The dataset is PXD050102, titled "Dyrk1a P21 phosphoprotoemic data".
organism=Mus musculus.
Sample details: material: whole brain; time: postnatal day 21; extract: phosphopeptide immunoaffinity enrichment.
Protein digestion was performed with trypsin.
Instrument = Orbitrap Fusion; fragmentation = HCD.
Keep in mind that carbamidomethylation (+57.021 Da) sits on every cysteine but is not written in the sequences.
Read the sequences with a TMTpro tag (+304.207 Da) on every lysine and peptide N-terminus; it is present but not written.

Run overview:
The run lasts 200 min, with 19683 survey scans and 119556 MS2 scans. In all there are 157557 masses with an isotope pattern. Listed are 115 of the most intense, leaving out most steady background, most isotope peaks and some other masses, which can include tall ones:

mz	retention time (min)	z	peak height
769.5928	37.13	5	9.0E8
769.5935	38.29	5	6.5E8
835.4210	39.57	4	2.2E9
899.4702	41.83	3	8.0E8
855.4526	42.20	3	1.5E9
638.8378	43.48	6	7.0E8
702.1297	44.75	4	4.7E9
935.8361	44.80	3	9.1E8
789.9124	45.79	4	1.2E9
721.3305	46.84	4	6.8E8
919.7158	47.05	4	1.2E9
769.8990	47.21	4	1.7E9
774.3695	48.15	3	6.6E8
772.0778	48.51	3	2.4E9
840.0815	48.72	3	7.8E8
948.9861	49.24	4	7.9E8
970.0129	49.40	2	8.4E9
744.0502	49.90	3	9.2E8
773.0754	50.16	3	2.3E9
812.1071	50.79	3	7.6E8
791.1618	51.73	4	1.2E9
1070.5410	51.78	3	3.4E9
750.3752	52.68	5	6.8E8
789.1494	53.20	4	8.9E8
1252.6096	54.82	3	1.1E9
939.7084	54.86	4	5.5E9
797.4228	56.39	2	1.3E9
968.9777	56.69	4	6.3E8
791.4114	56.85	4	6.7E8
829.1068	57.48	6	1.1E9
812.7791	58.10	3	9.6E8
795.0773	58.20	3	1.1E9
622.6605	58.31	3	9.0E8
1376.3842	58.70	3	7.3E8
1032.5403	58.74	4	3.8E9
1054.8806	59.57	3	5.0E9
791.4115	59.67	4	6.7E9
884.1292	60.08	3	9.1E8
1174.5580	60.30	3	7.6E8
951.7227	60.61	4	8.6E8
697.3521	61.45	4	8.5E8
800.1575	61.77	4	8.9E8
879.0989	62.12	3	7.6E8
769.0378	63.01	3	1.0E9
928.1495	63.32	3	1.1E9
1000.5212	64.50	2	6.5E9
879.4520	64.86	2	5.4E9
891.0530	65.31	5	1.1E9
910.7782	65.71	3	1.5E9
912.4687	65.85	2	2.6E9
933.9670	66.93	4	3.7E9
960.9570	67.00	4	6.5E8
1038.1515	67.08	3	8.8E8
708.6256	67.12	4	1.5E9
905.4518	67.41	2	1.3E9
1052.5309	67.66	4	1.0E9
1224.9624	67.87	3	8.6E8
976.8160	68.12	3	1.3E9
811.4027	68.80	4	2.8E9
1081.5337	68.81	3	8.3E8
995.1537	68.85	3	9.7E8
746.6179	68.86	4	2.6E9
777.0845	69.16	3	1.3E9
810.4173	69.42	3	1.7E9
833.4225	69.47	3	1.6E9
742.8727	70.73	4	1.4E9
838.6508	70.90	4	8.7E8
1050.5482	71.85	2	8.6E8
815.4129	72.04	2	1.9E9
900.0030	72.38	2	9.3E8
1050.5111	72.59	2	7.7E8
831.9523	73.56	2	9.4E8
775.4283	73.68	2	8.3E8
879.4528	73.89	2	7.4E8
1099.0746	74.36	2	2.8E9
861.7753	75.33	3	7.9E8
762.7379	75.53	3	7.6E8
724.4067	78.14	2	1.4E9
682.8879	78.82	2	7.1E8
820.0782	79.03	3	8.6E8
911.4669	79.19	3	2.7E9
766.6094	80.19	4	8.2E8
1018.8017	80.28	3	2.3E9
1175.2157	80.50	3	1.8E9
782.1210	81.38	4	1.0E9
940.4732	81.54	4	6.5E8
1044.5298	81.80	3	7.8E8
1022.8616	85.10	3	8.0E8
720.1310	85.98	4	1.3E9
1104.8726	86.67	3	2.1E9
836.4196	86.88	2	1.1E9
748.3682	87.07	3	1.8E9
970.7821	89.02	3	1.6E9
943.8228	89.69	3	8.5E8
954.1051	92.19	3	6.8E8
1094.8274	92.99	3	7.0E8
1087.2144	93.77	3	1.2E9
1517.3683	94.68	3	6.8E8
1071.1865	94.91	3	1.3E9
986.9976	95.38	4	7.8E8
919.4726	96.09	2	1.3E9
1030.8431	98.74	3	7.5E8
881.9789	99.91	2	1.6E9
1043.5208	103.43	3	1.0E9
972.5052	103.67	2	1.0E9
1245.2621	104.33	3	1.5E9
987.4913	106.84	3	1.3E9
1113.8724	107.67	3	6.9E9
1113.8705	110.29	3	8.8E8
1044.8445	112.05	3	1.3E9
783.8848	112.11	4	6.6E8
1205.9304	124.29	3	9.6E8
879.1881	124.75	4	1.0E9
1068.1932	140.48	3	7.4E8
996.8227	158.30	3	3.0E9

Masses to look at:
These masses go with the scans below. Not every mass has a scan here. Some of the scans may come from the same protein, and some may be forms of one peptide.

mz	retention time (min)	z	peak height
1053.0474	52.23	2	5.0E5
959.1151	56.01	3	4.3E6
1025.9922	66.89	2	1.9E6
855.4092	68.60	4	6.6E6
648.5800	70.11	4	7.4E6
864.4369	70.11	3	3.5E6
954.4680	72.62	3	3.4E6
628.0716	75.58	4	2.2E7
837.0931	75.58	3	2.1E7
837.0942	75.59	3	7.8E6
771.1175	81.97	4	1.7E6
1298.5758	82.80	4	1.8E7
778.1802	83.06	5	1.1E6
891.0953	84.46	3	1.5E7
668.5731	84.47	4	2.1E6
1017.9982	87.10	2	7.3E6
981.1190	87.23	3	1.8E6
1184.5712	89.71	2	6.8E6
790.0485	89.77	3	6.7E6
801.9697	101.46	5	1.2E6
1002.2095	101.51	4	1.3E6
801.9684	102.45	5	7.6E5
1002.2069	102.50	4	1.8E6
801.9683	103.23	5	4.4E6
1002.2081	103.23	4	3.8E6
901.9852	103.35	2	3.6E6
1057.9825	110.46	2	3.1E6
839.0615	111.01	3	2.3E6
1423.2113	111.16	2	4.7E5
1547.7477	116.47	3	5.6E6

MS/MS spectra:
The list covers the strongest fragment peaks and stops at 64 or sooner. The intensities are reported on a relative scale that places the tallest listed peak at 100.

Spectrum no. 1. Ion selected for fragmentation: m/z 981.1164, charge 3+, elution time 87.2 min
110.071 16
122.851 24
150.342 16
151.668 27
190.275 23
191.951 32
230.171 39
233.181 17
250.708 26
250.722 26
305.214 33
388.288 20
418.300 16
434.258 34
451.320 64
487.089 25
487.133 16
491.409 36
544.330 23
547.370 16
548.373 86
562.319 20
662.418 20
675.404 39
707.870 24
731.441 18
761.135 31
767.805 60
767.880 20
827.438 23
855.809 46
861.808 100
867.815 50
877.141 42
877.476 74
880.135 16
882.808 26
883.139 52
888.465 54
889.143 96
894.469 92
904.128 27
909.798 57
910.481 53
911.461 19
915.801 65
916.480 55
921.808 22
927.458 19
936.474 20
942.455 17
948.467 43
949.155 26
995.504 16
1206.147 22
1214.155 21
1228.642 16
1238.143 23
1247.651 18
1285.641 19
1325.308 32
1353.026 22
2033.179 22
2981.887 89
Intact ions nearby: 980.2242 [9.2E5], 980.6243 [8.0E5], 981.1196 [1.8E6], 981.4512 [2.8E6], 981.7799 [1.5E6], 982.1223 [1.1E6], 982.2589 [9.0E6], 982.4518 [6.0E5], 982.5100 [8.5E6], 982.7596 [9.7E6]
Annotated peaks: 451.320 (y1 +K) | 548.373 (y2 +P) | 662.418 (y3 +N) | 707.870 (y10²⁺) | 434.258 (b1 +E) | 562.319 (b2 +Q) | 675.404 (b3 +L) | 936.474 (b5 +M[Oxidation]N) | 731.441 (y4-H3PO4) | 544.330 (y7-H3PO4²⁺) | 827.438 (y13-H3PO4²⁺) | 948.467 (p-H3PO4³⁺) | 305.214 (intact tag)
Best match: EQLM[Oxidation]NSS[Phospho]LGS[Phospho]GTASLRS[Phospho]NPK (weak, 45%); EQLM[Oxidation]NS[Phospho]SLGS[Phospho]GTASLRS[Phospho]NPK (very weak, 30%); EQLM[Oxidation]NSS[Phospho]LGS[Phospho]GTAS[Phospho]LRSNPK (very weak, 5%)
These differ only in where the modification sits.
Protein: Disks large homolog 4 (Dlg4, Q62108), if the peptide is right

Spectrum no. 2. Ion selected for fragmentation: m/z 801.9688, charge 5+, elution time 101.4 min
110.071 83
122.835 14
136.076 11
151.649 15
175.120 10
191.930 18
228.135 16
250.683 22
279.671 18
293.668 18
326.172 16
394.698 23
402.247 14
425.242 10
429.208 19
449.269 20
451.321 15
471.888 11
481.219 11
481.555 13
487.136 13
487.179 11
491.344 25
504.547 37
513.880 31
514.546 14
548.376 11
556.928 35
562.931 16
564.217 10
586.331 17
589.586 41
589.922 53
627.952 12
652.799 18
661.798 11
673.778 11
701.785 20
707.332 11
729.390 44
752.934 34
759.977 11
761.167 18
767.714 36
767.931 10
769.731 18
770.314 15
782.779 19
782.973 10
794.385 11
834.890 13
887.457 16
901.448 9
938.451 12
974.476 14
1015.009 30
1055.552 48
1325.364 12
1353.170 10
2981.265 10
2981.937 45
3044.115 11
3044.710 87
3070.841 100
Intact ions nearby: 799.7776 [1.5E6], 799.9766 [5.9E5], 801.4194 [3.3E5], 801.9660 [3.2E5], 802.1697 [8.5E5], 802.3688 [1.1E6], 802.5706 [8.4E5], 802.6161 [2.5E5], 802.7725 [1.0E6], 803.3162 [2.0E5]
Annotated peaks: 175.120 (y1 +R) | 402.247 (y4 +GLG) | 729.390 (y7 +PTE) | 887.457 (y9 +GT) | 1055.552 (y11 +PA) | 449.269 (b2 +SG) | 586.331 (b3 +H) | 293.668 (b3²⁺) | 394.698 (b5²⁺ +SD) | 564.217 (b8²⁺ +S[Phospho]N[Deamidated]G) | 701.785 (b11²⁺ +FAG) | 770.314 (b12²⁺ +H) | 513.880 (b12³⁺) | 589.586 (b14³⁺ +IN) | 1015.009 (y20-H3PO4²⁺) | 429.208 (b6-H3PO4²⁺) | 652.799 (b11-H3PO4²⁺) | 834.890 (b14-H3PO4²⁺) | 228.135 (int. GLG) | 326.172 (int. LPD) | 425.242 (int. PDLV) | 110.071 (immonium H) | 589.922 (b14³⁺ 13C)
Best match: SGHSDS[Phospho]N[Deamidated]GFAGHINLPDLVQQS[Phospho]HSPAGTPTEGLGR (strong, 90%)
Protein: Traf2 and NCK-interacting protein kinase (Tnik, P83510)

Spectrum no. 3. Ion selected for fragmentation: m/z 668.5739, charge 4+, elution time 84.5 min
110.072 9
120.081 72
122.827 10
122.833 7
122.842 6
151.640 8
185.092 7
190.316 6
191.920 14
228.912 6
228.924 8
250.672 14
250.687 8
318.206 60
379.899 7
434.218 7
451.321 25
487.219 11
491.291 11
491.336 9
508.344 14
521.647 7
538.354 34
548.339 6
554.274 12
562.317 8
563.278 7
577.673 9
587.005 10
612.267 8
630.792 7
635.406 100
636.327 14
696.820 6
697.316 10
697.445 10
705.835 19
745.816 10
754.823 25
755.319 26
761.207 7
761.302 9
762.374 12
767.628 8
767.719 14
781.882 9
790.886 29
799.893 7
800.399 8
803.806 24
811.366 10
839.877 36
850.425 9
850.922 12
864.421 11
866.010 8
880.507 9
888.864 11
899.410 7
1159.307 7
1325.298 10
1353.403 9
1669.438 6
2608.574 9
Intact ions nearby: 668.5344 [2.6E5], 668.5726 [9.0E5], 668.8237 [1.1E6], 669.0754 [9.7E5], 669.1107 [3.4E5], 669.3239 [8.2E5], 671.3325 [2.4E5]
Annotated peaks: 451.321 (y1 +K) | 538.354 (y2 +S) | 635.406 (y3 +P) | 318.206 (y3²⁺) | 697.445 (b3 +RVH) | 803.806 (b10²⁺) | 888.864 (b12²⁺ +IG) | 697.316 (b9-H3PO4²⁺) | 754.823 (b10-H3PO4²⁺) | 811.366 (b11-H3PO4²⁺) | 839.877 (b12-H3PO4²⁺) | 185.092 (int. PS) | 110.072 (immonium H) | 120.081 (immonium F) | 755.319 (b10-H3PO4²⁺ 13C)
Best match: RVHS[Phospho]DS[Phospho]ETDDIGFIPSK (weak, 50%); RVHSDS[Phospho]ET[Phospho]DDIGFIPSK (very weak, 30%); RVHS[Phospho]DSET[Phospho]DDIGFIPSK (very weak, 15%)
These differ only in where the modification sits.
Protein: Disks large homolog 4 (Dlg4, Q62108)

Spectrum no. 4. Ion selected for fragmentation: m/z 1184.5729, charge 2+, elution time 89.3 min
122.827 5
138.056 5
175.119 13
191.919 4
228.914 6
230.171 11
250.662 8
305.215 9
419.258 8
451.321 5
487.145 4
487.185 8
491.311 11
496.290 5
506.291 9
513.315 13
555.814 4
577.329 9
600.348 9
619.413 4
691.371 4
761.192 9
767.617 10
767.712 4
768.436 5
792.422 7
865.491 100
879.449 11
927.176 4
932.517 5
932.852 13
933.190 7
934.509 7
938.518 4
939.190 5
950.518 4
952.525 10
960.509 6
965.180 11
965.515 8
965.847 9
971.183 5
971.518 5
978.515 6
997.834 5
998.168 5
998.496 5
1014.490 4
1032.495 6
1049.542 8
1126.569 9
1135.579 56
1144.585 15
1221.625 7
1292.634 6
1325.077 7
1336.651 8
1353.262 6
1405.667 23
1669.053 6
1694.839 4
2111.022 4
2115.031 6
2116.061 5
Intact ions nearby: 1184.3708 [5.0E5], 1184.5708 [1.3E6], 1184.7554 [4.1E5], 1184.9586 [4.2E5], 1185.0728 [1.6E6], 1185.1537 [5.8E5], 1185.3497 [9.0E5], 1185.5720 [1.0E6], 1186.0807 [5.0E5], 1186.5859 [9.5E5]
Annotated peaks: 175.119 (y1 +R) | 513.315 (y4 +PLQ) | 600.348 (y5 +S) | 768.436 (y7 +PA) | 865.491 (y8 +P) | 1032.495 (y9 +S[Phospho]) | 419.258 (b1 +N) | 506.291 (b2 +S) | 577.329 (b3 +A) | 691.371 (b5 +GG) | 792.422 (b6 +T) | 879.449 (b7 +S) | 978.515 (b8 +V) | 1221.625 (b10 +GW) | 1336.651 (b11 +D) | 496.290 (y4-NH3) | 934.509 (y9-H3PO4) | 1014.490 (y9-H2O) | 1049.542 (y10-H3PO4) | 1292.634 (y12-H3PO4) | 960.509 (b8-H2O) | 1405.667 (b12-H3PO4) | 1135.579 (p-H3PO4²⁺) | 305.215 (intact tag)
Best match: NSAGGTSVGWDS[Phospho]PPASPLQR (very strong, 99%)
Protein: Alpha-1-syntrophin (Snta1, Q61234)

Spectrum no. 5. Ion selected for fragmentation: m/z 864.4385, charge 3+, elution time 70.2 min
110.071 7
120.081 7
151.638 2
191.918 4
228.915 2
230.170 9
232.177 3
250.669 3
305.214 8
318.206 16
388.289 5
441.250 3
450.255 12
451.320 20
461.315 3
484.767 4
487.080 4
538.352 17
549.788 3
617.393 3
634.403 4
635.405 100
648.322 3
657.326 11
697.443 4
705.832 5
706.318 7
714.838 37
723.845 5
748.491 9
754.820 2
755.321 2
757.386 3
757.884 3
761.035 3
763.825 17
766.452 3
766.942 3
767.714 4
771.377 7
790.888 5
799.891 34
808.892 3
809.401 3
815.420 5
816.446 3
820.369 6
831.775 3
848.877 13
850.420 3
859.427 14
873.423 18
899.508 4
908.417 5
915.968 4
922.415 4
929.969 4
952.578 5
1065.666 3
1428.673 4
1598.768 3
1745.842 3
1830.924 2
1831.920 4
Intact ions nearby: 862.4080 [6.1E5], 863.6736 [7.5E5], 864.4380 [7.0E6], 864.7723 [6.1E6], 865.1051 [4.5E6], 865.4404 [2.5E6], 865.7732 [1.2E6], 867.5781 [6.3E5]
Annotated peaks: 451.320 (y1 +K) | 538.352 (y2 +S) | 635.405 (y3 +P) | 318.206 (y3²⁺) | 748.491 (y4 +I) | 952.578 (y6 +GF) | 1065.666 (y7 +I) | 461.315 (b1 +R) | 697.443 (b3 +VH) | 899.508 (b5 +SD) | 450.255 (b5²⁺) | 706.318 (b9²⁺) | 763.825 (b10²⁺ +D) | 820.369 (b11²⁺ +I) | 848.877 (b12²⁺ +G) | 922.415 (b13²⁺ +F) | 617.393 (y3-H2O) | 441.250 (b5-H2O²⁺) | 484.767 (b6-H3PO4²⁺) | 657.326 (b9-H3PO4²⁺) | 1428.673 (b10-H3PO4) | 714.838 (b10-H3PO4²⁺) | 754.820 (b10-H2O²⁺) | 771.377 (b11-H3PO4²⁺) | 1598.768 (b12-H3PO4) | 799.891 (b12-H3PO4²⁺) | 1745.842 (b13-H3PO4) | 873.423 (b13-H3PO4²⁺) | 929.969 (b14-H3PO4²⁺) | 831.775 (p-H3PO4³⁺) | 110.071 (immonium H) | 120.081 (immonium F) | 305.214 (intact tag) | 755.321 (b10-H2O²⁺ 13C)
Best match: RVHSDS[Phospho]ETDDIGFIPSK (strong, 95%)
Protein: Disks large homolog 4 (Dlg4, Q62108)

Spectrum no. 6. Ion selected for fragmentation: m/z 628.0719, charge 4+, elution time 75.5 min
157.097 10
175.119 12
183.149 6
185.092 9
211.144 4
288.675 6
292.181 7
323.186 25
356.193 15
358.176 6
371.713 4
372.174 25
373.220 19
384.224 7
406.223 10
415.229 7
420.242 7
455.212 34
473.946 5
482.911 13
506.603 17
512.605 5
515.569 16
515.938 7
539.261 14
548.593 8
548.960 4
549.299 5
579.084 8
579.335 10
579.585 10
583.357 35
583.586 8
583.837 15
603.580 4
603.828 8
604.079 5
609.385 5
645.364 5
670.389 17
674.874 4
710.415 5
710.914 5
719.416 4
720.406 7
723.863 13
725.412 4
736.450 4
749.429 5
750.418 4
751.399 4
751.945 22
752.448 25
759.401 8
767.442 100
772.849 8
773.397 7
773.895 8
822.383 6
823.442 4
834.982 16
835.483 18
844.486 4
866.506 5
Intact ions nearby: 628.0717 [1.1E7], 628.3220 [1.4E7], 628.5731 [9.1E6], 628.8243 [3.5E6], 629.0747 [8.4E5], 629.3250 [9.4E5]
Annotated peaks: 175.119 (y1 +R) | 373.220 (y3 +PT) | 583.357 (y5 +PL) | 292.181 (y5²⁺) | 670.389 (y6 +S) | 767.442 (y7 +P) | 384.224 (y7²⁺) | 866.506 (y8 +V) | 751.945 (y14²⁺) | 420.242 (b1 +D) | 288.675 (b2²⁺ +R) | 372.174 (b3²⁺ +S[Phospho]) | 772.849 (b10²⁺) | 515.569 (b10³⁺) | 822.383 (b11²⁺ +V) | 548.593 (b11³⁺) | 356.193 (y3-NH3) | 749.429 (y7-H2O) | 750.418 (y7-NH3) | 834.982 (y16-H3PO4²⁺) | 645.364 (b3-H3PO4) | 323.186 (b3-H3PO4²⁺) | 371.713 (b4-H3PO4²⁺) | 455.212 (b5-H3PO4²⁺) | 723.863 (b10-H3PO4²⁺) | 773.397 (b11-H3PO4²⁺) | 603.580 (p-H3PO4⁴⁺) | 157.097 (int. PS-CO) | 183.149 (int. PL-CO) | 185.092 (int. PS) | 211.144 (int. PL) | 603.828 (p-H3PO4⁴⁺ 13C) | 604.079 (p-H3PO4⁴⁺ 13C2) | 752.448 (y14²⁺ 13C) | 773.895 (b11-H3PO4²⁺ 13C) | 835.483 (y16-H3PO4²⁺ 13C)
Best match: DRS[Phospho]PS[Phospho]PLRGNVVPSPLPTR (very strong, 99%)
Protein: Calcium-regulated heat stable protein 1 (Carhsp1, Q9CR86)

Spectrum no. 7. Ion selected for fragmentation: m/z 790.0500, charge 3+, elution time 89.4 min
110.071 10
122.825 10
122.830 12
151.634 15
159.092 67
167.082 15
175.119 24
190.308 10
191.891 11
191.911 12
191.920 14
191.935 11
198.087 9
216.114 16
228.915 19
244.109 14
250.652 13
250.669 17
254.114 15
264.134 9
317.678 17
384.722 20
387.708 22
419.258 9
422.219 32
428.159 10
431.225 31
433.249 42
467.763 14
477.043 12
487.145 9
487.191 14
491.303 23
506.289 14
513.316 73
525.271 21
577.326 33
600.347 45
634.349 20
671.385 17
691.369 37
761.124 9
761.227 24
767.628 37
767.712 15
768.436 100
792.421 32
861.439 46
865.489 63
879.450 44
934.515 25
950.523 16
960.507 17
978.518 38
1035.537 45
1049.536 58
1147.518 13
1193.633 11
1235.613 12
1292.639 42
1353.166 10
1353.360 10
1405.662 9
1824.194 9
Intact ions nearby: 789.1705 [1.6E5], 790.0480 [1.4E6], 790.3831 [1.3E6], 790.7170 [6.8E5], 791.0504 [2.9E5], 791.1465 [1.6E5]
The same neutral mass as scan 4, at another charge and at about the same time. Shared peaks include scan 4's b6, b7, b8, y1, y4, y5, y7 and y8.
Annotated peaks: 175.119 (y1 +R) | 513.316 (y4 +PLQ) | 600.347 (y5 +S) | 671.385 (y6 +A) | 768.436 (y7 +P) | 384.722 (y7²⁺) | 865.489 (y8 +P) | 433.249 (y8²⁺) | 1147.518 (y10 +DS[Phospho]) | 419.258 (b1 +N) | 506.289 (b2 +S) | 577.326 (b3 +A) | 634.349 (b4 +G) | 691.369 (b5 +G) | 792.421 (b6 +T) | 879.450 (b7 +S) | 978.518 (b8 +V) | 1035.537 (b9 +G) | 934.515 (y9-H3PO4) | 467.763 (y9-H3PO4²⁺) | 1049.536 (y10-H3PO4) | 525.271 (y10-H3PO4²⁺) | 1235.613 (y11-H3PO4) | 1292.639 (y12-H3PO4) | 861.439 (b7-H2O) | 960.507 (b8-H2O) | 1405.662 (b12-H3PO4) | 950.523 (a8) | 216.114 (int. GW-CO) | 244.109 (int. GW) | 159.092 (immonium W)
Best match: NSAGGTSVGWDS[Phospho]PPASPLQR (very strong, 99%)
Protein: Alpha-1-syntrophin (Snta1, Q61234)

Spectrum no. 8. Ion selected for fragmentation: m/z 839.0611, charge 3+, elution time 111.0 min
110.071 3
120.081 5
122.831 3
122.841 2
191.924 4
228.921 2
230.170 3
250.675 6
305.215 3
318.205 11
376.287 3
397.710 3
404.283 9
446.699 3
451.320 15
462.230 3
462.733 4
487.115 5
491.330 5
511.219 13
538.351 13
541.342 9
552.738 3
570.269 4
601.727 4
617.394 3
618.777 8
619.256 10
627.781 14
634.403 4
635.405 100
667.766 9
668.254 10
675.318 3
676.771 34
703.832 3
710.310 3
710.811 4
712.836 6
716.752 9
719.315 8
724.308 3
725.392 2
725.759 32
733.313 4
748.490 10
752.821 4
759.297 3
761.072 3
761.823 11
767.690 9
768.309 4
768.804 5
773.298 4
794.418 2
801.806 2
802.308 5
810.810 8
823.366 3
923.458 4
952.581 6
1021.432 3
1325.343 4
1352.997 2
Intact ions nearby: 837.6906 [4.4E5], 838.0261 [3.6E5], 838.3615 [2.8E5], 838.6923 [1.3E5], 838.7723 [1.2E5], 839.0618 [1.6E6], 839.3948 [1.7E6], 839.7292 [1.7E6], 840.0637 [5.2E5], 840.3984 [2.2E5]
Against scan 5, the neutral mass is about 76.13 Da lighter. Recurring here: that scan's y1, y2, y3, y3²⁺, y4 and y6. Shifted by that mass, divided by the ion's charge: that scan's b5 to 823.366 (b4 here), b10²⁺ to 725.759 (b9²⁺ here), b12²⁺ to 810.810 (b11²⁺ here).
Annotated peaks: 451.320 (y1 +K) | 538.351 (y2 +S) | 635.405 (y3 +P) | 318.205 (y3²⁺) | 748.490 (y4 +I) | 952.581 (y6 +GF) | 404.283 (b1 +V) | 541.342 (b2 +H) | 823.366 (b4 +S[Phospho]D) | 725.759 (b9²⁺) | 810.810 (b11²⁺ +IG) | 617.394 (y3-H2O) | 725.392 (b4-H3PO4) | 446.699 (b5-H3PO4²⁺) | 1021.432 (b6-H3PO4) | 511.219 (b6-H3PO4²⁺) | 601.727 (b7-H2O²⁺) | 619.256 (b8-H3PO4²⁺) | 676.771 (b9-H3PO4²⁺) | 716.752 (b9-H2O²⁺) | 733.313 (b10-H3PO4²⁺) | 773.298 (b10-H2O²⁺) | 761.823 (b11-H3PO4²⁺) | 801.806 (b11-H2O²⁺) | 376.287 (a1) | 110.071 (immonium H) | 120.081 (immonium F) | 305.215 (intact tag)
Best match: VHS[Phospho]DS[Phospho]ETDDIGFIPSK (very strong, 99%)
Protein: Disks large homolog 4 (Dlg4, Q62108)

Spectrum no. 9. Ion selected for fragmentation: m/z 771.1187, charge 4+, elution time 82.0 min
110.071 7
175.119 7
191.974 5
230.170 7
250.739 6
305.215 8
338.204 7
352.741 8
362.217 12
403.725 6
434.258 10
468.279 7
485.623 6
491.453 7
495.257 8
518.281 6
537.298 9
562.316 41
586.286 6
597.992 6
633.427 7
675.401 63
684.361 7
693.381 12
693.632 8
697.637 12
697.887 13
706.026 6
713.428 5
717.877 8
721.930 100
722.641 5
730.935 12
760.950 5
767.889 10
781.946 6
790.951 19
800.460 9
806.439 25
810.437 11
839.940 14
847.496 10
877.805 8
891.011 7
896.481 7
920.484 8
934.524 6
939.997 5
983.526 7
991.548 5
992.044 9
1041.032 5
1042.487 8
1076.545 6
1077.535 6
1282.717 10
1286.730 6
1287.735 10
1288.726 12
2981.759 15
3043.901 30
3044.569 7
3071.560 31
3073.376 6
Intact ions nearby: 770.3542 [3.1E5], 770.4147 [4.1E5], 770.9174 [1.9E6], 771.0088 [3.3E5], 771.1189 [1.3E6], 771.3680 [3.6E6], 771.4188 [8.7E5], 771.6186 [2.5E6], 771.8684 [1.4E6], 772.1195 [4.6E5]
Annotated peaks: 175.119 (y1 +R) | 352.741 (y3²⁺ +PK) | 434.258 (b1 +E) | 562.316 (b2 +Q) | 675.401 (b3 +L) | 806.439 (b4 +M) | 920.484 (b5 +N) | 697.887 (y9-H3PO4²⁺) | 1076.545 (b7-H3PO4) | 305.215 (intact tag)
Best match: EQLMNS[Phospho]SLGSGTAS[Phospho]LRS[Phospho]NPKR (weak, 55%); EQLMNSSLGS[Phospho]GTAS[Phospho]LRS[Phospho]NPKR (very weak, 10%); EQLMNSS[Phospho]LGSGTAS[Phospho]LRS[Phospho]NPKR (very weak, 10%); EQLMNSSLGSGT[Phospho]AS[Phospho]LRS[Phospho]NPKR (very weak, 5%)
These differ only in where the modification sits.
Protein: Disks large homolog 4 (Dlg4, Q62108), if the peptide is right

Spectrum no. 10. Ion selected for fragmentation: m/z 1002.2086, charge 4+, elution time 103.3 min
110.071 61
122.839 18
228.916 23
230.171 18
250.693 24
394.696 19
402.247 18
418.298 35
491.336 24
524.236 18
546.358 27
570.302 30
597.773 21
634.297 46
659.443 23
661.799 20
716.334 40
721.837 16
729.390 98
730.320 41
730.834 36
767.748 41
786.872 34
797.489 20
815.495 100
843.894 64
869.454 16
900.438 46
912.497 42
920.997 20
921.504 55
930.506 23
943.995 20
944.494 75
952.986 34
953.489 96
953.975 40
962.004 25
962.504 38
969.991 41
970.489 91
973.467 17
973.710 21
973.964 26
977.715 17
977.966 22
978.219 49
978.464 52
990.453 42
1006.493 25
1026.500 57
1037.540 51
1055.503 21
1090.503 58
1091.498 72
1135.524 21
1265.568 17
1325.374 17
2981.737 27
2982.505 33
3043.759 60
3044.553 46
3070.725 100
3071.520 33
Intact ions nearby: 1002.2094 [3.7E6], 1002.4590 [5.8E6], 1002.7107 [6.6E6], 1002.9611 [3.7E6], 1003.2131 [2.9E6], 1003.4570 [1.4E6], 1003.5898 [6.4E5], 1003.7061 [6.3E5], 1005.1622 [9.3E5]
Same neutral mass as scan 2, at another charge, but 2 min later. A modification may sit on another residue here, which would move the fragments between the two sites. The peaks in common include scan 2's b5²⁺, y4 and y7.
Annotated peaks: 402.247 (y4) | 729.390 (y7 +PTE) | 1135.524 (y11) | 394.696 (b5²⁺) | 990.453 (b7 +SN[Deamidated]) | 524.236 (b8²⁺ +G) | 597.773 (b9²⁺ +F) | 1265.568 (b10 +A) | 661.799 (b11²⁺ +G) | 730.320 (b12²⁺ +H) | 786.872 (b13²⁺ +I) | 843.894 (b14²⁺ +N) | 900.438 (b15²⁺ +L) | 869.454 (y9-H3PO4) | 1037.540 (y11-H3PO4) | 977.715 (p-H3PO4⁴⁺) | 110.071 (immonium H) | 977.966 (p-H3PO4⁴⁺ 13C) | 978.219 (p-H3PO4⁴⁺ 13C2) | 978.464 (p-H3PO4⁴⁺ 13C3)
Best match: SGHSDSN[Deamidated]GFAGHINLPDLVQQS[Phospho]HSPAGT[Phospho]PTEGLGR (strong, 90%)
Protein: Traf2 and NCK-interacting protein kinase (Tnik, P83510)

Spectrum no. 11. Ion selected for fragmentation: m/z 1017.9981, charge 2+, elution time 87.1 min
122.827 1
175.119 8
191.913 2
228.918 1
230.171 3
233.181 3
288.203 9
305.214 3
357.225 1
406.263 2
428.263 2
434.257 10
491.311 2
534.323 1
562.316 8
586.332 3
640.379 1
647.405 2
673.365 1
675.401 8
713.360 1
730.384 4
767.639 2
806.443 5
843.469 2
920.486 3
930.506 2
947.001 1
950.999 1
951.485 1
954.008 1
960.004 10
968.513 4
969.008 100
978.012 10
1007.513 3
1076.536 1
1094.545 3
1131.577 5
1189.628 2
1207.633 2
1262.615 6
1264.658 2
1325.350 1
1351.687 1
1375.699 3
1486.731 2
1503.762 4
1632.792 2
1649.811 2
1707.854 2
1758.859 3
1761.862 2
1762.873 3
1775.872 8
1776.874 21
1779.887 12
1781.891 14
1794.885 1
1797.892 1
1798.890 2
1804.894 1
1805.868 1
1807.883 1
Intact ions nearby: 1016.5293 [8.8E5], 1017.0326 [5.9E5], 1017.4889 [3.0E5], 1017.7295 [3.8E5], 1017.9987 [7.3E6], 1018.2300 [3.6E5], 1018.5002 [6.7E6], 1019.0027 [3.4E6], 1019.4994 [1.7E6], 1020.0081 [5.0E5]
Annotated peaks: 175.119 (y1 +R) | 288.203 (y2 +L) | 434.257 (b1 +E) | 562.316 (b2 +Q) | 675.401 (b3 +L) | 806.443 (b4 +M) | 920.486 (b5 +N) | 1007.513 (b6 +S) | 1094.545 (b7 +S) | 1207.633 (b8 +L) | 1264.658 (b9 +G) | 1351.687 (b10 +S) | 357.225 (y3-H3PO4) | 428.263 (y4-H3PO4) | 586.332 (y6-H3PO4) | 673.365 (y7-H3PO4) | 730.384 (y8-H3PO4) | 843.469 (y9-H3PO4) | 930.506 (y10-H3PO4) | 1131.577 (y12-H3PO4) | 1262.615 (y13-H3PO4) | 1375.699 (y14-H3PO4) | 1503.762 (y15-H3PO4) | 1076.536 (b7-H2O) | 1189.628 (b8-H2O) | 1649.811 (b14-H3PO4) | 406.263 (a1) | 534.323 (a2) | 647.405 (a3) | 969.008 (p-H3PO4²⁺) | 305.214 (intact tag)
Best match: EQLMNSSLGSGTAS[Phospho]LR (very strong, 98%)
Protein: Disks large homolog 4 (Dlg4, Q62108)

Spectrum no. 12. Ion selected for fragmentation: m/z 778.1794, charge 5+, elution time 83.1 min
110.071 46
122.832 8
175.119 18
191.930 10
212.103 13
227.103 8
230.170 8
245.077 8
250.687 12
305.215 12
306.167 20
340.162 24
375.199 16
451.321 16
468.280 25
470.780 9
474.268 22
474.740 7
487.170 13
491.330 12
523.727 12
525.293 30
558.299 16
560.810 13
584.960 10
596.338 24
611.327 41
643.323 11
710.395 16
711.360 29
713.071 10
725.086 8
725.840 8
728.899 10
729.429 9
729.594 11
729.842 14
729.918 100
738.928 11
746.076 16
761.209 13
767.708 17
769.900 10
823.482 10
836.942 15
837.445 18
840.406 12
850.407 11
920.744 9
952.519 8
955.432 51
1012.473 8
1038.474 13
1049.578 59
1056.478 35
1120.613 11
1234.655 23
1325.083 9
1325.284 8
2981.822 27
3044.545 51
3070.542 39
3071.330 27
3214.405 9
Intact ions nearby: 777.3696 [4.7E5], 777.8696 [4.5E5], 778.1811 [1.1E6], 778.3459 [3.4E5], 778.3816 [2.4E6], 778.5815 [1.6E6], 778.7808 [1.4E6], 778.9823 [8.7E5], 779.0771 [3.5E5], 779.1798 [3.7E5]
Annotated peaks: 175.119 (y1 +R) | 375.199 (y3 +AE) | 474.268 (y4 +V) | 611.327 (y5 +H) | 306.167 (y5²⁺) | 710.395 (y6 +V) | 823.482 (y7 +L) | 952.519 (y8 +E) | 1049.578 (y9 +P) | 525.293 (y9²⁺) | 1120.613 (y10 +A) | 560.810 (y10²⁺) | 1234.655 (y11 +N) | 836.942 (y15²⁺) | 558.299 (y15³⁺) | 468.280 (b1 +Y) | 596.338 (b2 +Q) | 711.360 (b3 +D) | 840.406 (b4 +E) | 955.432 (b5 +D) | 1056.478 (b6 +T) | 1038.474 (b6-H2O) | 212.103 (int. PN) | 227.103 (int. PE) | 245.077 (int. DE) | 340.162 (int. PNQ) | 110.071 (immonium H) | 305.215 (intact tag) | 837.445 (y15²⁺ 13C)
Best match: YQDEDTPPLEHS[Phospho]PAHLPNQVNAPELVHVAER (strong, 95%)
Protein: a variant or close relative of Disks large homolog 4 (Dlg4, Q62108)

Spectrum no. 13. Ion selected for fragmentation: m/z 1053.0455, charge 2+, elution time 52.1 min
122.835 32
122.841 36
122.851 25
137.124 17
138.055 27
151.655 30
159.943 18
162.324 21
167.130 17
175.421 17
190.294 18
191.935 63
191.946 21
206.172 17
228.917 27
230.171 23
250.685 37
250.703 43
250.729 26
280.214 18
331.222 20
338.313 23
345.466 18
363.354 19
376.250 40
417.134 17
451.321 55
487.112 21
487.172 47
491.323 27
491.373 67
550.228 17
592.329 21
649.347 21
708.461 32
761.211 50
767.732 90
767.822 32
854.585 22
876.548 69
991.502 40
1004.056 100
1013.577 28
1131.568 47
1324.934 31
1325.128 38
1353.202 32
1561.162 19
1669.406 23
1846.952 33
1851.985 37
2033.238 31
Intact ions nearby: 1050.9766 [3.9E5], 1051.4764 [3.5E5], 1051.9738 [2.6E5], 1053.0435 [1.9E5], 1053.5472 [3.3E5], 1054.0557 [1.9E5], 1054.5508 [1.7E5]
Annotated peaks: 451.321 (y1 +K) | 708.461 (y4 +GTV) | 876.548 (y6 +PA) | 376.250 (b1 +A) | 592.329 (b3 +SE) | 649.347 (b4 +G) | 991.502 (b8) | 1131.568 (b10-H3PO4) | 1004.056 (p-H3PO4²⁺)
Best match: ASEGPSSAAS[Phospho]PAGTVK (strong, 90%)
Protein: Nucleolar pre-ribosomal-associated protein 1 (Urb1, Q571H0)

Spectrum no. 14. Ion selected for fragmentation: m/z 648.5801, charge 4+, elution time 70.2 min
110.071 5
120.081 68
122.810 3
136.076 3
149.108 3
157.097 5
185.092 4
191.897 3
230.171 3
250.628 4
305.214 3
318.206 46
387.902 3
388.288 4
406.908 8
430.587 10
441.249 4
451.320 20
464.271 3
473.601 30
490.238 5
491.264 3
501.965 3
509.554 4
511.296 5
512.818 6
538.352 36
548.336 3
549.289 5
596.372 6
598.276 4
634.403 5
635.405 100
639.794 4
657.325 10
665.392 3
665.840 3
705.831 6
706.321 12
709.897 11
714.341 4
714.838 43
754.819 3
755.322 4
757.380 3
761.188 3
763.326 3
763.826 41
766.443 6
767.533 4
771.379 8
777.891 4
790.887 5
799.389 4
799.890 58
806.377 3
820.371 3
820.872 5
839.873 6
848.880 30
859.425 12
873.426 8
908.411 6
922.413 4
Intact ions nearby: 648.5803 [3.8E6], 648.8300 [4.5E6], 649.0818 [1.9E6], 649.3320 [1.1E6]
The same neutral mass as scan 5, at another charge and at about the same time. A modification may sit on another residue here, which would move the fragments between the two sites. The peaks in common include scan 5's b10²⁺, b11²⁺, b12²⁺, b13²⁺, y1, y2, y3 and y3²⁺.
Annotated peaks: 451.320 (y1 +K) | 538.352 (y2 +S) | 635.405 (y3 +P) | 318.206 (y3²⁺) | 490.238 (b5²⁺) | 598.276 (b7²⁺ +SE) | 763.826 (b10²⁺ +TDD) | 509.554 (b10³⁺) | 820.371 (b11²⁺ +I) | 848.880 (b12²⁺ +G) | 922.413 (b13²⁺ +F) | 714.341 (b16³⁺ +IPS) | 441.249 (b5-H3PO4²⁺) | 549.289 (b7-H3PO4²⁺) | 639.794 (b8-H2O²⁺) | 657.325 (b9-H3PO4²⁺) | 714.838 (b10-H3PO4²⁺) | 754.819 (b10-H2O²⁺) | 771.379 (b11-H3PO4²⁺) | 799.890 (b12-H3PO4²⁺) | 839.873 (b12-H2O²⁺) | 873.426 (b13-H3PO4²⁺) | 157.097 (int. PS-CO) | 185.092 (int. PS) | 110.071 (immonium H) | 120.081 (immonium F) | 305.214 (intact tag) | 755.322 (b10-H2O²⁺ 13C) | 820.872 (b11²⁺ 13C)
Best match: RVHS[Phospho]DSETDDIGFIPSK (very strong, 98%)
Protein: Disks large homolog 4 (Dlg4, Q62108)

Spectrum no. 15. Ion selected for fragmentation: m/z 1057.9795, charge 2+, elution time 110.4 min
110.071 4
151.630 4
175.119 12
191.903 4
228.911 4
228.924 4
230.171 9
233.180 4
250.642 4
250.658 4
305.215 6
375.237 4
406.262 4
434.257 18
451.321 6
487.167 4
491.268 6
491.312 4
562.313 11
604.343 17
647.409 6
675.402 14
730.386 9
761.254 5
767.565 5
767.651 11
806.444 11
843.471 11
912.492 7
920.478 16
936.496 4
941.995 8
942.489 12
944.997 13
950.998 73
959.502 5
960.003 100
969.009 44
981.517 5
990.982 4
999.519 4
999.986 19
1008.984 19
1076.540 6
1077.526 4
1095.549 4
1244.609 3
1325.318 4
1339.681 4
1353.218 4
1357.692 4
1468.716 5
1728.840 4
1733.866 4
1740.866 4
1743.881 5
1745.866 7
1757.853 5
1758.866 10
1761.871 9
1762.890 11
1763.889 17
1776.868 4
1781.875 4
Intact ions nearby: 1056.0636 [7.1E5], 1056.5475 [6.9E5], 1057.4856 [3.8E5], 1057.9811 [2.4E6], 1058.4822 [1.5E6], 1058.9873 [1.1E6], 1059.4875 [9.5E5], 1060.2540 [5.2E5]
Relative to scan 11, the neutral mass is about 79.96 Da heavier. Shared peaks include scan 11's b1, b2, b3, b4, b5 and y1.
Annotated peaks: 175.119 (y1 +R) | 375.237 (y3 +SL) | 604.343 (y6 +GTA) | 434.257 (b1 +E) | 562.313 (b2 +Q) | 675.402 (b3 +L) | 806.444 (b4 +M) | 920.478 (b5 +N) | 730.386 (y8-H3PO4) | 843.471 (y9-H3PO4) | 1076.540 (b7-H3PO4) | 406.262 (a1) | 647.409 (a3) | 1008.984 (p-H3PO4²⁺) | 305.215 (intact tag)
Best match: EQLMNSS[Phospho]LGS[Phospho]GTASLR (moderate, 65%); EQLMNS[Phospho]SLGS[Phospho]GTASLR (very weak, 35%)
These differ only in where the modification sits.
Protein: Disks large homolog 4 (Dlg4, Q62108)

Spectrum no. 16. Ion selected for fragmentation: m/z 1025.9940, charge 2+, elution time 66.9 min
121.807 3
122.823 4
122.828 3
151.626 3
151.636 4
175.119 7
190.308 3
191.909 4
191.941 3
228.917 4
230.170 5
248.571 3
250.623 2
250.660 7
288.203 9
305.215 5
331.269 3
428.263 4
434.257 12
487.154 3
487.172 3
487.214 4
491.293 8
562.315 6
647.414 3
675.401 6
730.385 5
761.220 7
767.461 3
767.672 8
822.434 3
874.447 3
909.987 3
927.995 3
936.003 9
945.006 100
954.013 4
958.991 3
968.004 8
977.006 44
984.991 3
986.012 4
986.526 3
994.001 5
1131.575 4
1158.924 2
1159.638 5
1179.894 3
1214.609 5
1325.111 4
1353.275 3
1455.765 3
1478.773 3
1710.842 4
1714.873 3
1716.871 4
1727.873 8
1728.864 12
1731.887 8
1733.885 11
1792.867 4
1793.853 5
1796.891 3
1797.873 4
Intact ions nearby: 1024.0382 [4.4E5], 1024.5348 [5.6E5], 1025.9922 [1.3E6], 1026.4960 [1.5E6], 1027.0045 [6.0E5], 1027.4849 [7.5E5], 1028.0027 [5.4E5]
Against scan 11, this peptide measures about 15.99 Da heavier. Shared peaks include that scan's b1, b2, b3, y1 and y2. Moved by the same mass: that scan's b4 to 822.434.
Annotated peaks: 175.119 (y1 +R) | 288.203 (y2 +L) | 434.257 (b1 +E) | 562.315 (b2 +Q) | 675.401 (b3 +L) | 822.434 (b4 +M[Oxidation]) | 428.263 (y4-H3PO4) | 730.385 (y8-H3PO4) | 1131.575 (y12-H3PO4) | 977.006 (p-H3PO4²⁺) | 994.001 (p-CH4SO²⁺) | 305.215 (intact tag)
Best match: EQLM[Oxidation]NSSLGSGTAS[Phospho]LR (strong, 85%); EQLM[Oxidation]NSSLGS[Phospho]GTASLR (very weak, 5%)
These differ only in where the modification sits.
Protein: Disks large homolog 4 (Dlg4, Q62108)

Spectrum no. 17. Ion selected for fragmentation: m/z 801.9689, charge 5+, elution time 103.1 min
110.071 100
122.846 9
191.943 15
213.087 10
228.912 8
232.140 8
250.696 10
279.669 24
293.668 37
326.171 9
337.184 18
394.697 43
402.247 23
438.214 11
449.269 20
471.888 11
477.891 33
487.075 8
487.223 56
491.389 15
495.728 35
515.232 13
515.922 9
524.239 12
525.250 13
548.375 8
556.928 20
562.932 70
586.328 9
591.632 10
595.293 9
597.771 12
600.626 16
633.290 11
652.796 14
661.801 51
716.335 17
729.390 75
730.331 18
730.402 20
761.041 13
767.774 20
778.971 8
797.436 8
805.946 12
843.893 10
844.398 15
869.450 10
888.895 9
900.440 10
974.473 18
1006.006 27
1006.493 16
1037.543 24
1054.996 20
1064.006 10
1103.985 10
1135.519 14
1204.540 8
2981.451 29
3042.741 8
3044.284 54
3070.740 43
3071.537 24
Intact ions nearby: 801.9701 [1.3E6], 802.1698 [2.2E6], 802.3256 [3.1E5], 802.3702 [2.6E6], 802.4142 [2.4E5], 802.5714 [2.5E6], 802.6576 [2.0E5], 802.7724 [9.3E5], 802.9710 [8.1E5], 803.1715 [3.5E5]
The same precursor as scan 2, but 2 min later. A modification may sit on another residue here, which would move the fragments between the two sites. The peaks in common include scan 2's b2, b3, b3²⁺, b5²⁺, y4 and y7.
Annotated peaks: 232.140 (y2 +GR) | 402.247 (y4 +GL) | 729.390 (y7 +PTE) | 1135.519 (y11) | 1103.985 (y20²⁺) | 449.269 (b2 +SG) | 586.328 (b3 +H) | 293.668 (b3²⁺) | 337.184 (b4²⁺ +S) | 394.697 (b5²⁺ +D) | 438.214 (b6²⁺ +S) | 495.728 (b7²⁺ +N[Deamidated]) | 524.239 (b8²⁺ +G) | 597.771 (b9²⁺ +F) | 633.290 (b10²⁺ +A) | 661.801 (b11²⁺ +G) | 730.331 (b12²⁺ +H) | 487.223 (b12³⁺) | 843.893 (b14²⁺ +IN) | 562.932 (b14³⁺) | 900.440 (b15²⁺ +L) | 600.626 (b15³⁺) | 869.450 (y9-H3PO4) | 1037.543 (y11-H3PO4) | 1204.540 (y12-H2O) | 1054.996 (y20-H3PO4²⁺) | 515.232 (b8-H2O²⁺) | 652.796 (b11-H2O²⁺) | 213.087 (int. PD) | 326.171 (int. LPD) | 110.071 (immonium H) | 844.398 (b14²⁺ 13C)
Best match: SGHSDSN[Deamidated]GFAGHINLPDLVQQS[Phospho]HSPAGT[Phospho]PTEGLGR (strong, 90%)
Protein: Traf2 and NCK-interacting protein kinase (Tnik, P83510)

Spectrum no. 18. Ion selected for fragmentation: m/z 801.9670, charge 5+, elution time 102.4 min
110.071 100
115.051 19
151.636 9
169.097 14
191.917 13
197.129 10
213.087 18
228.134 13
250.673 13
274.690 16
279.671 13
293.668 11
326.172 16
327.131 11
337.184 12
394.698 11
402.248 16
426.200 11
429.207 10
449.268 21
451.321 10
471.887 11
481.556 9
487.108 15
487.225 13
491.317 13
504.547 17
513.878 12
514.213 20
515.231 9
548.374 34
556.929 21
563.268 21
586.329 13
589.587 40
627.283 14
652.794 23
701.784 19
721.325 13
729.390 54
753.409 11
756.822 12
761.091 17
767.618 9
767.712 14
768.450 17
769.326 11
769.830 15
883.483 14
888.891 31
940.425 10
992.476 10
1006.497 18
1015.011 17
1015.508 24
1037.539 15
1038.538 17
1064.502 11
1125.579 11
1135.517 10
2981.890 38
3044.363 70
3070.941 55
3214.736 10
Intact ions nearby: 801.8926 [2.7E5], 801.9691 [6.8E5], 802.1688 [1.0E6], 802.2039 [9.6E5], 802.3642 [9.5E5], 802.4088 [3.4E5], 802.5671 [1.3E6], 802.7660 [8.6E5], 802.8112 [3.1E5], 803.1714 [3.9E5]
Same neutral mass as scan 10, at another charge. A modification may sit on another residue here, which would move the fragments between the two sites. Shared peaks include scan 10's b5²⁺, y4, y7 and y11.
Annotated peaks: 402.248 (y4) | 729.390 (y7 +PTE) | 1135.517 (y11) | 449.268 (b2 +SG) | 586.329 (b3 +H) | 293.668 (b3²⁺) | 337.184 (b4²⁺ +S) | 394.698 (b5²⁺ +D) | 701.784 (b11²⁺) | 513.878 (b12³⁺ +H) | 589.587 (b14³⁺ +IN) | 940.425 (b15²⁺ +L) | 627.283 (b15³⁺) | 1037.539 (y11-H3PO4) | 1015.011 (y20-H3PO4²⁺) | 429.207 (b6-H3PO4²⁺) | 515.231 (b8-H3PO4²⁺) | 652.794 (b11-H3PO4²⁺) | 721.325 (b12-H3PO4²⁺) | 228.134 (int. GLG) | 326.172 (int. LPD) | 110.071 (immonium H) | 514.213 (b12³⁺ 13C) | 1015.508 (y20-H3PO4²⁺ 13C) | 1038.538 (y11-H3PO4 13C)
Best match: SGHSDS[Phospho]N[Deamidated]GFAGHINLPDLVQQSHSPAGT[Phospho]PTEGLGR (strong, 90%)
Protein: Traf2 and NCK-interacting protein kinase (Tnik, P83510)

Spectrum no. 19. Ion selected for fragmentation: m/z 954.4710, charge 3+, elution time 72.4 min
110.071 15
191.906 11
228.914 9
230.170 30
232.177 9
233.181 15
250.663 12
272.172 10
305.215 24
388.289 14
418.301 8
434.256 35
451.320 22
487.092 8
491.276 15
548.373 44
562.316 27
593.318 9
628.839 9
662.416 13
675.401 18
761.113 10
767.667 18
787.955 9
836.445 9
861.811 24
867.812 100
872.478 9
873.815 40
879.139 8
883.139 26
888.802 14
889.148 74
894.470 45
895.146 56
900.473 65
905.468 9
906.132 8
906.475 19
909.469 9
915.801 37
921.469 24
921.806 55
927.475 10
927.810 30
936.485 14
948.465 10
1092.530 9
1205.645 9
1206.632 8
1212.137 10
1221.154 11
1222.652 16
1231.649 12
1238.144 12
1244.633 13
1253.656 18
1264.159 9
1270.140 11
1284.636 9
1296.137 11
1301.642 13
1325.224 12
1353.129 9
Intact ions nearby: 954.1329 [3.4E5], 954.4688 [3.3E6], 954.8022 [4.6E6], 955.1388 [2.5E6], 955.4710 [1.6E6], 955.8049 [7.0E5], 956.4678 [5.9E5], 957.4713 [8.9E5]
Annotated peaks: 451.320 (y1 +K) | 548.373 (y2 +P) | 662.416 (y3 +N) | 593.318 (y7²⁺) | 628.839 (y8²⁺ +A) | 836.445 (y13²⁺) | 434.256 (b1 +E) | 562.316 (b2 +Q) | 675.401 (b3 +L) | 936.485 (b5 +M[Oxidation]N) | 872.478 (b5-CH4SO) | 1092.530 (b7-H3PO4) | 921.806 (p-H3PO4³⁺) | 948.465 (p-H2O³⁺) | 305.215 (intact tag)
Best match: EQLM[Oxidation]NSS[Phospho]LGSGTASLRS[Phospho]NPK (very weak, 35%); EQLM[Oxidation]NS[Phospho]SLGSGTASLRS[Phospho]NPK (very weak, 30%); EQLM[Oxidation]NSS[Phospho]LGSGTAS[Phospho]LRSNPK (very weak, 15%); EQLM[Oxidation]NS[Phospho]SLGSGTAS[Phospho]LRSNPK (very weak, 10%)
These differ only in where the modification sits.
Protein: Disks large homolog 4 (Dlg4, Q62108)

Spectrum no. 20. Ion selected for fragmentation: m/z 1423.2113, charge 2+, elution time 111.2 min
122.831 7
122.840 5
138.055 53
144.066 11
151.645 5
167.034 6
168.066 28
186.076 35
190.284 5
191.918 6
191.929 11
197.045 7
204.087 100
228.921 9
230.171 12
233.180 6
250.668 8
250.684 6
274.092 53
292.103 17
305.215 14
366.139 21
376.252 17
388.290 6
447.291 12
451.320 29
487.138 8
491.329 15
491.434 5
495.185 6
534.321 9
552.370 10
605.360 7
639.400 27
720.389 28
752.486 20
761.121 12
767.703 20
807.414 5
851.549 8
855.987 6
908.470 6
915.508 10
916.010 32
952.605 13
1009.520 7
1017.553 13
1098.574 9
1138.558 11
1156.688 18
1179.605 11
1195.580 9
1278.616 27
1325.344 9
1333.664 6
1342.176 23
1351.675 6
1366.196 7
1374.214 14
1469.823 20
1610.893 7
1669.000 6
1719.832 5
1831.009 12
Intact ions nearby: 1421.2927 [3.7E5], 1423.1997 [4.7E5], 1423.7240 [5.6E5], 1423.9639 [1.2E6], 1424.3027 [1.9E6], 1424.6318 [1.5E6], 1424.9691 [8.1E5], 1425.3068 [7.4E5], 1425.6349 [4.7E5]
Annotated peaks: 451.320 (y1 +K) | 552.370 (y2 +T) | 639.400 (y3 +S) | 752.486 (y4 +L) | 851.549 (y5 +V) | 952.605 (y6 +T) | 1156.688 (y8 +GF) | 1469.823 (y11 +PTD) | 376.252 (b1 +A) | 447.291 (b2 +A) | 534.321 (b3 +S) | 605.360 (b4 +A) | 720.389 (b5 +D) | 807.414 (b6 +S) | 908.470 (b7 +T) | 1009.520 (b8 +T) | 1138.558 (b9 +E) | 1195.580 (b10 +G) | 1278.616 (b11-H3PO4) | 1374.214 (p-H3PO4²⁺) | 305.215 (intact tag)
Best match: AASADSTTEGT[Phospho]PTDGFTVLSTK (very strong, 99%)
Protein: Core histone macro-H2A.1 (Macroh2a1, Q9QZQ8)

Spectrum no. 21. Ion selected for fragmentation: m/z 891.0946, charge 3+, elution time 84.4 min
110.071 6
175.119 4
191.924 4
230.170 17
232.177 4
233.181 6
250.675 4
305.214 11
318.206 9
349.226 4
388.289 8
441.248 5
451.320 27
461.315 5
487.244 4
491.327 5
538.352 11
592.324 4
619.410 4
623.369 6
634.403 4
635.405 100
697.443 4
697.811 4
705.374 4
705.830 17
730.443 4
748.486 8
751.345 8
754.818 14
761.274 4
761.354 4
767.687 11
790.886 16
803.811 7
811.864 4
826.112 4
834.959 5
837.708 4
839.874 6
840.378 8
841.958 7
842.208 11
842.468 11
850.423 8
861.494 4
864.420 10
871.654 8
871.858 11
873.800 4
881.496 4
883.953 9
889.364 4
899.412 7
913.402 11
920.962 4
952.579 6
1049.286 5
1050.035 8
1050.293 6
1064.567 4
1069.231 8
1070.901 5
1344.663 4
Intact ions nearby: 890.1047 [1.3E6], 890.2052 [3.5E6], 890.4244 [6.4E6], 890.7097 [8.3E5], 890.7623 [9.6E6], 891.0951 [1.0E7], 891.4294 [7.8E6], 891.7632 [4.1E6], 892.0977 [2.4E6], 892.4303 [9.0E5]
Compared with scan 5, the neutral mass is about 79.97 Da heavier. Shared peaks include scan 5's b1, b3, y1, y2, y3, y3²⁺, y4 and y6. Shifted by that mass, divided by the ion's charge: that scan's b10²⁺ to 803.811.
Annotated peaks: 451.320 (y1 +K) | 538.352 (y2 +S) | 635.405 (y3 +P) | 318.206 (y3²⁺) | 748.486 (y4 +I) | 952.579 (y6 +GF) | 461.315 (b1 +R) | 697.443 (b3 +VH) | 349.226 (b3²⁺) | 803.811 (b10²⁺) | 881.496 (b5-H3PO4) | 441.248 (b5-H3PO4²⁺) | 754.818 (b10-H3PO4²⁺) | 839.874 (b12-H3PO4²⁺) | 913.402 (b13-H3PO4²⁺) | 110.071 (immonium H) | 305.214 (intact tag) | 840.378 (b12-H3PO4²⁺ 13C)
Best match: RVHS[Phospho]DS[Phospho]ETDDIGFIPSK (weak, 60%); RVHS[Phospho]DSET[Phospho]DDIGFIPSK (very weak, 35%)
These differ only in where the modification sits.
Protein: Disks large homolog 4 (Dlg4, Q62108)

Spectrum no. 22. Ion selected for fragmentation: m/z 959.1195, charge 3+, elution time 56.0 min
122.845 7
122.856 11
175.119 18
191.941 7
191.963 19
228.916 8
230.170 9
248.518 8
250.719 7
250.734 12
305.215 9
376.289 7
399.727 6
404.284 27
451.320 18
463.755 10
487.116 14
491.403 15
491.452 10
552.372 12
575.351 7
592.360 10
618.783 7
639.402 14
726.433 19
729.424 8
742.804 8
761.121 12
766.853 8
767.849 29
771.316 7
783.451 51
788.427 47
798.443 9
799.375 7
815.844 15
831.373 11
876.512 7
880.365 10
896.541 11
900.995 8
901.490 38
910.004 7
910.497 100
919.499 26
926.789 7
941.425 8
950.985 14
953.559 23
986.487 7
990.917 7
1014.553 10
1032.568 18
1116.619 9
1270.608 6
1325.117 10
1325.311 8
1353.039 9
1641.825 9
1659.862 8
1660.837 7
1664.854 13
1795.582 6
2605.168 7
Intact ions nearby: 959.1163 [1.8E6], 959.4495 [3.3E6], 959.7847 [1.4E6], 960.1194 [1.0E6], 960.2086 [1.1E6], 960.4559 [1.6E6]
Annotated peaks: 451.320 (y1 +K) | 552.372 (y2 +T) | 639.402 (y3 +S) | 726.433 (y4 +S) | 783.451 (y5 +G) | 896.541 (y6 +I) | 953.559 (y7 +G) | 1116.619 (y8 +Y) | 404.284 (b1 +V) | 592.360 (b3 +ST) | 729.424 (b4 +H) | 815.844 (b12²⁺) | 880.365 (b13²⁺ +E) | 798.443 (b5-H3PO4) | 399.727 (b5-H3PO4²⁺) | 463.755 (b6-H3PO4²⁺) | 742.804 (b10-H2O²⁺) | 771.316 (b11-H2O²⁺) | 766.853 (b12-H3PO4²⁺) | 831.373 (b13-H3PO4²⁺) | 941.425 (b15-H3PO4²⁺) | 376.289 (a1) | 305.215 (intact tag)
Best match: VSTHS[Phospho]QEM[Oxidation]DSGAEYGIGSSTK (very strong, 99%)
Protein: Traf2 and NCK-interacting protein kinase (Tnik, P83510)

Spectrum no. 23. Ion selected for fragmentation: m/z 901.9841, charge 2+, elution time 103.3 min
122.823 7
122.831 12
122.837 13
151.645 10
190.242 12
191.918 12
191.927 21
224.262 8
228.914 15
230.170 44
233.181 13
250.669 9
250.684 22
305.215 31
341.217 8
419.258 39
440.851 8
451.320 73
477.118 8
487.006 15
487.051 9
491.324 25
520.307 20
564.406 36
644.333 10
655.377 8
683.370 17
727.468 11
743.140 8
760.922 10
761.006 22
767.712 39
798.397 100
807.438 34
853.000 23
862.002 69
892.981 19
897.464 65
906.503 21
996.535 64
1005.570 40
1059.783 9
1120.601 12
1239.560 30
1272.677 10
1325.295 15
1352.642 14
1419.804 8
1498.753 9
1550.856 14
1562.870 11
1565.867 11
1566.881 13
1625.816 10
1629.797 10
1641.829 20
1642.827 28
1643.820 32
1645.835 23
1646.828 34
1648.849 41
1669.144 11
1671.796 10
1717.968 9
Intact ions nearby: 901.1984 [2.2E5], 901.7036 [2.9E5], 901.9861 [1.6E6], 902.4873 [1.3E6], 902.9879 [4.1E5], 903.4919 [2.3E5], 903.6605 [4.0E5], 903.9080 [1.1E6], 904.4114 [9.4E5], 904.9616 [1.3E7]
Annotated peaks: 451.320 (y1 +K) | 564.406 (y2 +L) | 807.438 (y3 +Y[Phospho]) | 906.503 (y4 +V) | 1005.570 (y5 +V) | 1120.601 (y6 +D) | 419.258 (b1 +N) | 520.307 (b2 +T) | 683.370 (b3 +Y) | 798.397 (b4 +D) | 897.464 (b5 +V) | 996.535 (b6 +V) | 1239.560 (b7 +Y[Phospho]) | 1352.642 (b8 +L) | 655.377 (a3) | 853.000 (p-H3PO4²⁺) | 892.981 (p-H2O²⁺) | 305.215 (intact tag)
Best match: NTYDVVY[Phospho]LK (very strong, 99%)
Protein: Disks large homolog 4 (Dlg4, Q62108)

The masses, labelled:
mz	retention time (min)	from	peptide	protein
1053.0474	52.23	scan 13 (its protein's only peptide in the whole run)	ASEGPSSAAS[Phospho]PAGTVK	Urb1 (rests on one peptide)
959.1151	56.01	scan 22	VSTHS[Phospho]QEM[Oxidation]DSGAEYGIGSSTK	Tnik
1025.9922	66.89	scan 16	EQLM[Oxidation]NSSLGSGTAS[Phospho]LR (site uncertain)	Dlg4
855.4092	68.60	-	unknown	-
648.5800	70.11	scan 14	RVHS[Phospho]DSETDDIGFIPSK	Dlg4
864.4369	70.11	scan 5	RVHSDS[Phospho]ETDDIGFIPSK	Dlg4
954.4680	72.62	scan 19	EQLM[Oxidation]NSS[Phospho]LGSGTASLRS[Phospho]NPK (site uncertain)	Dlg4
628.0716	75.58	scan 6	DRS[Phospho]PS[Phospho]PLRGNVVPSPLPTR	Carhsp1
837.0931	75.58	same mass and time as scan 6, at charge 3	DRS[Phospho]PS[Phospho]PLRGNVVPSPLPTR	Carhsp1
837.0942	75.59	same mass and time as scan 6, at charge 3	DRS[Phospho]PS[Phospho]PLRGNVVPSPLPTR	Carhsp1
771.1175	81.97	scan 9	EQLMNS[Phospho]SLGSGTAS[Phospho]LRS[Phospho]NPKR (uncertain)	Dlg4, if the peptide is right
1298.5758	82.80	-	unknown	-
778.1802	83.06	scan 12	YQDEDTPPLEHS[Phospho]PAHLPNQVNAPELVHVAER	a variant or close relative of Dlg4
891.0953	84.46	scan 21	RVHS[Phospho]DS[Phospho]ETDDIGFIPSK (site uncertain)	Dlg4
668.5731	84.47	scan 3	RVHS[Phospho]DS[Phospho]ETDDIGFIPSK (site uncertain)	Dlg4
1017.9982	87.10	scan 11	EQLMNSSLGSGTAS[Phospho]LR	Dlg4
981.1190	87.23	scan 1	EQLM[Oxidation]NSS[Phospho]LGS[Phospho]GTASLRS[Phospho]NPK (only a guess)	Dlg4, if the peptide is right
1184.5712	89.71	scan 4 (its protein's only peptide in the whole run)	NSAGGTSVGWDS[Phospho]PPASPLQR	Snta1 (rests on one peptide)
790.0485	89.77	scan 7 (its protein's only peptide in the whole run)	NSAGGTSVGWDS[Phospho]PPASPLQR	Snta1 (rests on one peptide)
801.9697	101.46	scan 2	SGHSDS[Phospho]N[Deamidated]GFAGHINLPDLVQQS[Phospho]HSPAGTPTEGLGR	Tnik
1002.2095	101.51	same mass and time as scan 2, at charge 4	SGHSDS[Phospho]N[Deamidated]GFAGHINLPDLVQQS[Phospho]HSPAGTPTEGLGR	Tnik
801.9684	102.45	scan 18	SGHSDS[Phospho]N[Deamidated]GFAGHINLPDLVQQSHSPAGT[Phospho]PTEGLGR	Tnik
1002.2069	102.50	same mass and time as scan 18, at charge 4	SGHSDS[Phospho]N[Deamidated]GFAGHINLPDLVQQSHSPAGT[Phospho]PTEGLGR	Tnik
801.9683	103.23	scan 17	SGHSDSN[Deamidated]GFAGHINLPDLVQQS[Phospho]HSPAGT[Phospho]PTEGLGR	Tnik
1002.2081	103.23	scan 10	SGHSDSN[Deamidated]GFAGHINLPDLVQQS[Phospho]HSPAGT[Phospho]PTEGLGR	Tnik
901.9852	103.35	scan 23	NTYDVVY[Phospho]LK	Dlg4
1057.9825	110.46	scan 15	EQLMNSS[Phospho]LGS[Phospho]GTASLR (site uncertain)	Dlg4
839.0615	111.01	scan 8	VHS[Phospho]DS[Phospho]ETDDIGFIPSK	Dlg4
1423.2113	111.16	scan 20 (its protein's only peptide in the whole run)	AASADSTTEGT[Phospho]PTDGFTVLSTK	Macroh2a1 (rests on one peptide)
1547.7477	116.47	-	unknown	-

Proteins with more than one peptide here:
- Scans 2, 10, 17, 18 and 22: 2 peptides of Traf2 and NCK-interacting protein kinase (Tnik, P83510). These scans cover residues 878-933 of its 1323 residues.
- Scans 3, 5, 8, 11, 12, 14, 15, 16, 19, 21 and 23: 6 peptides of Disks large homolog 4 (Dlg4, Q62108) or of its close relatives. Scans 1 and 9 may belong here too.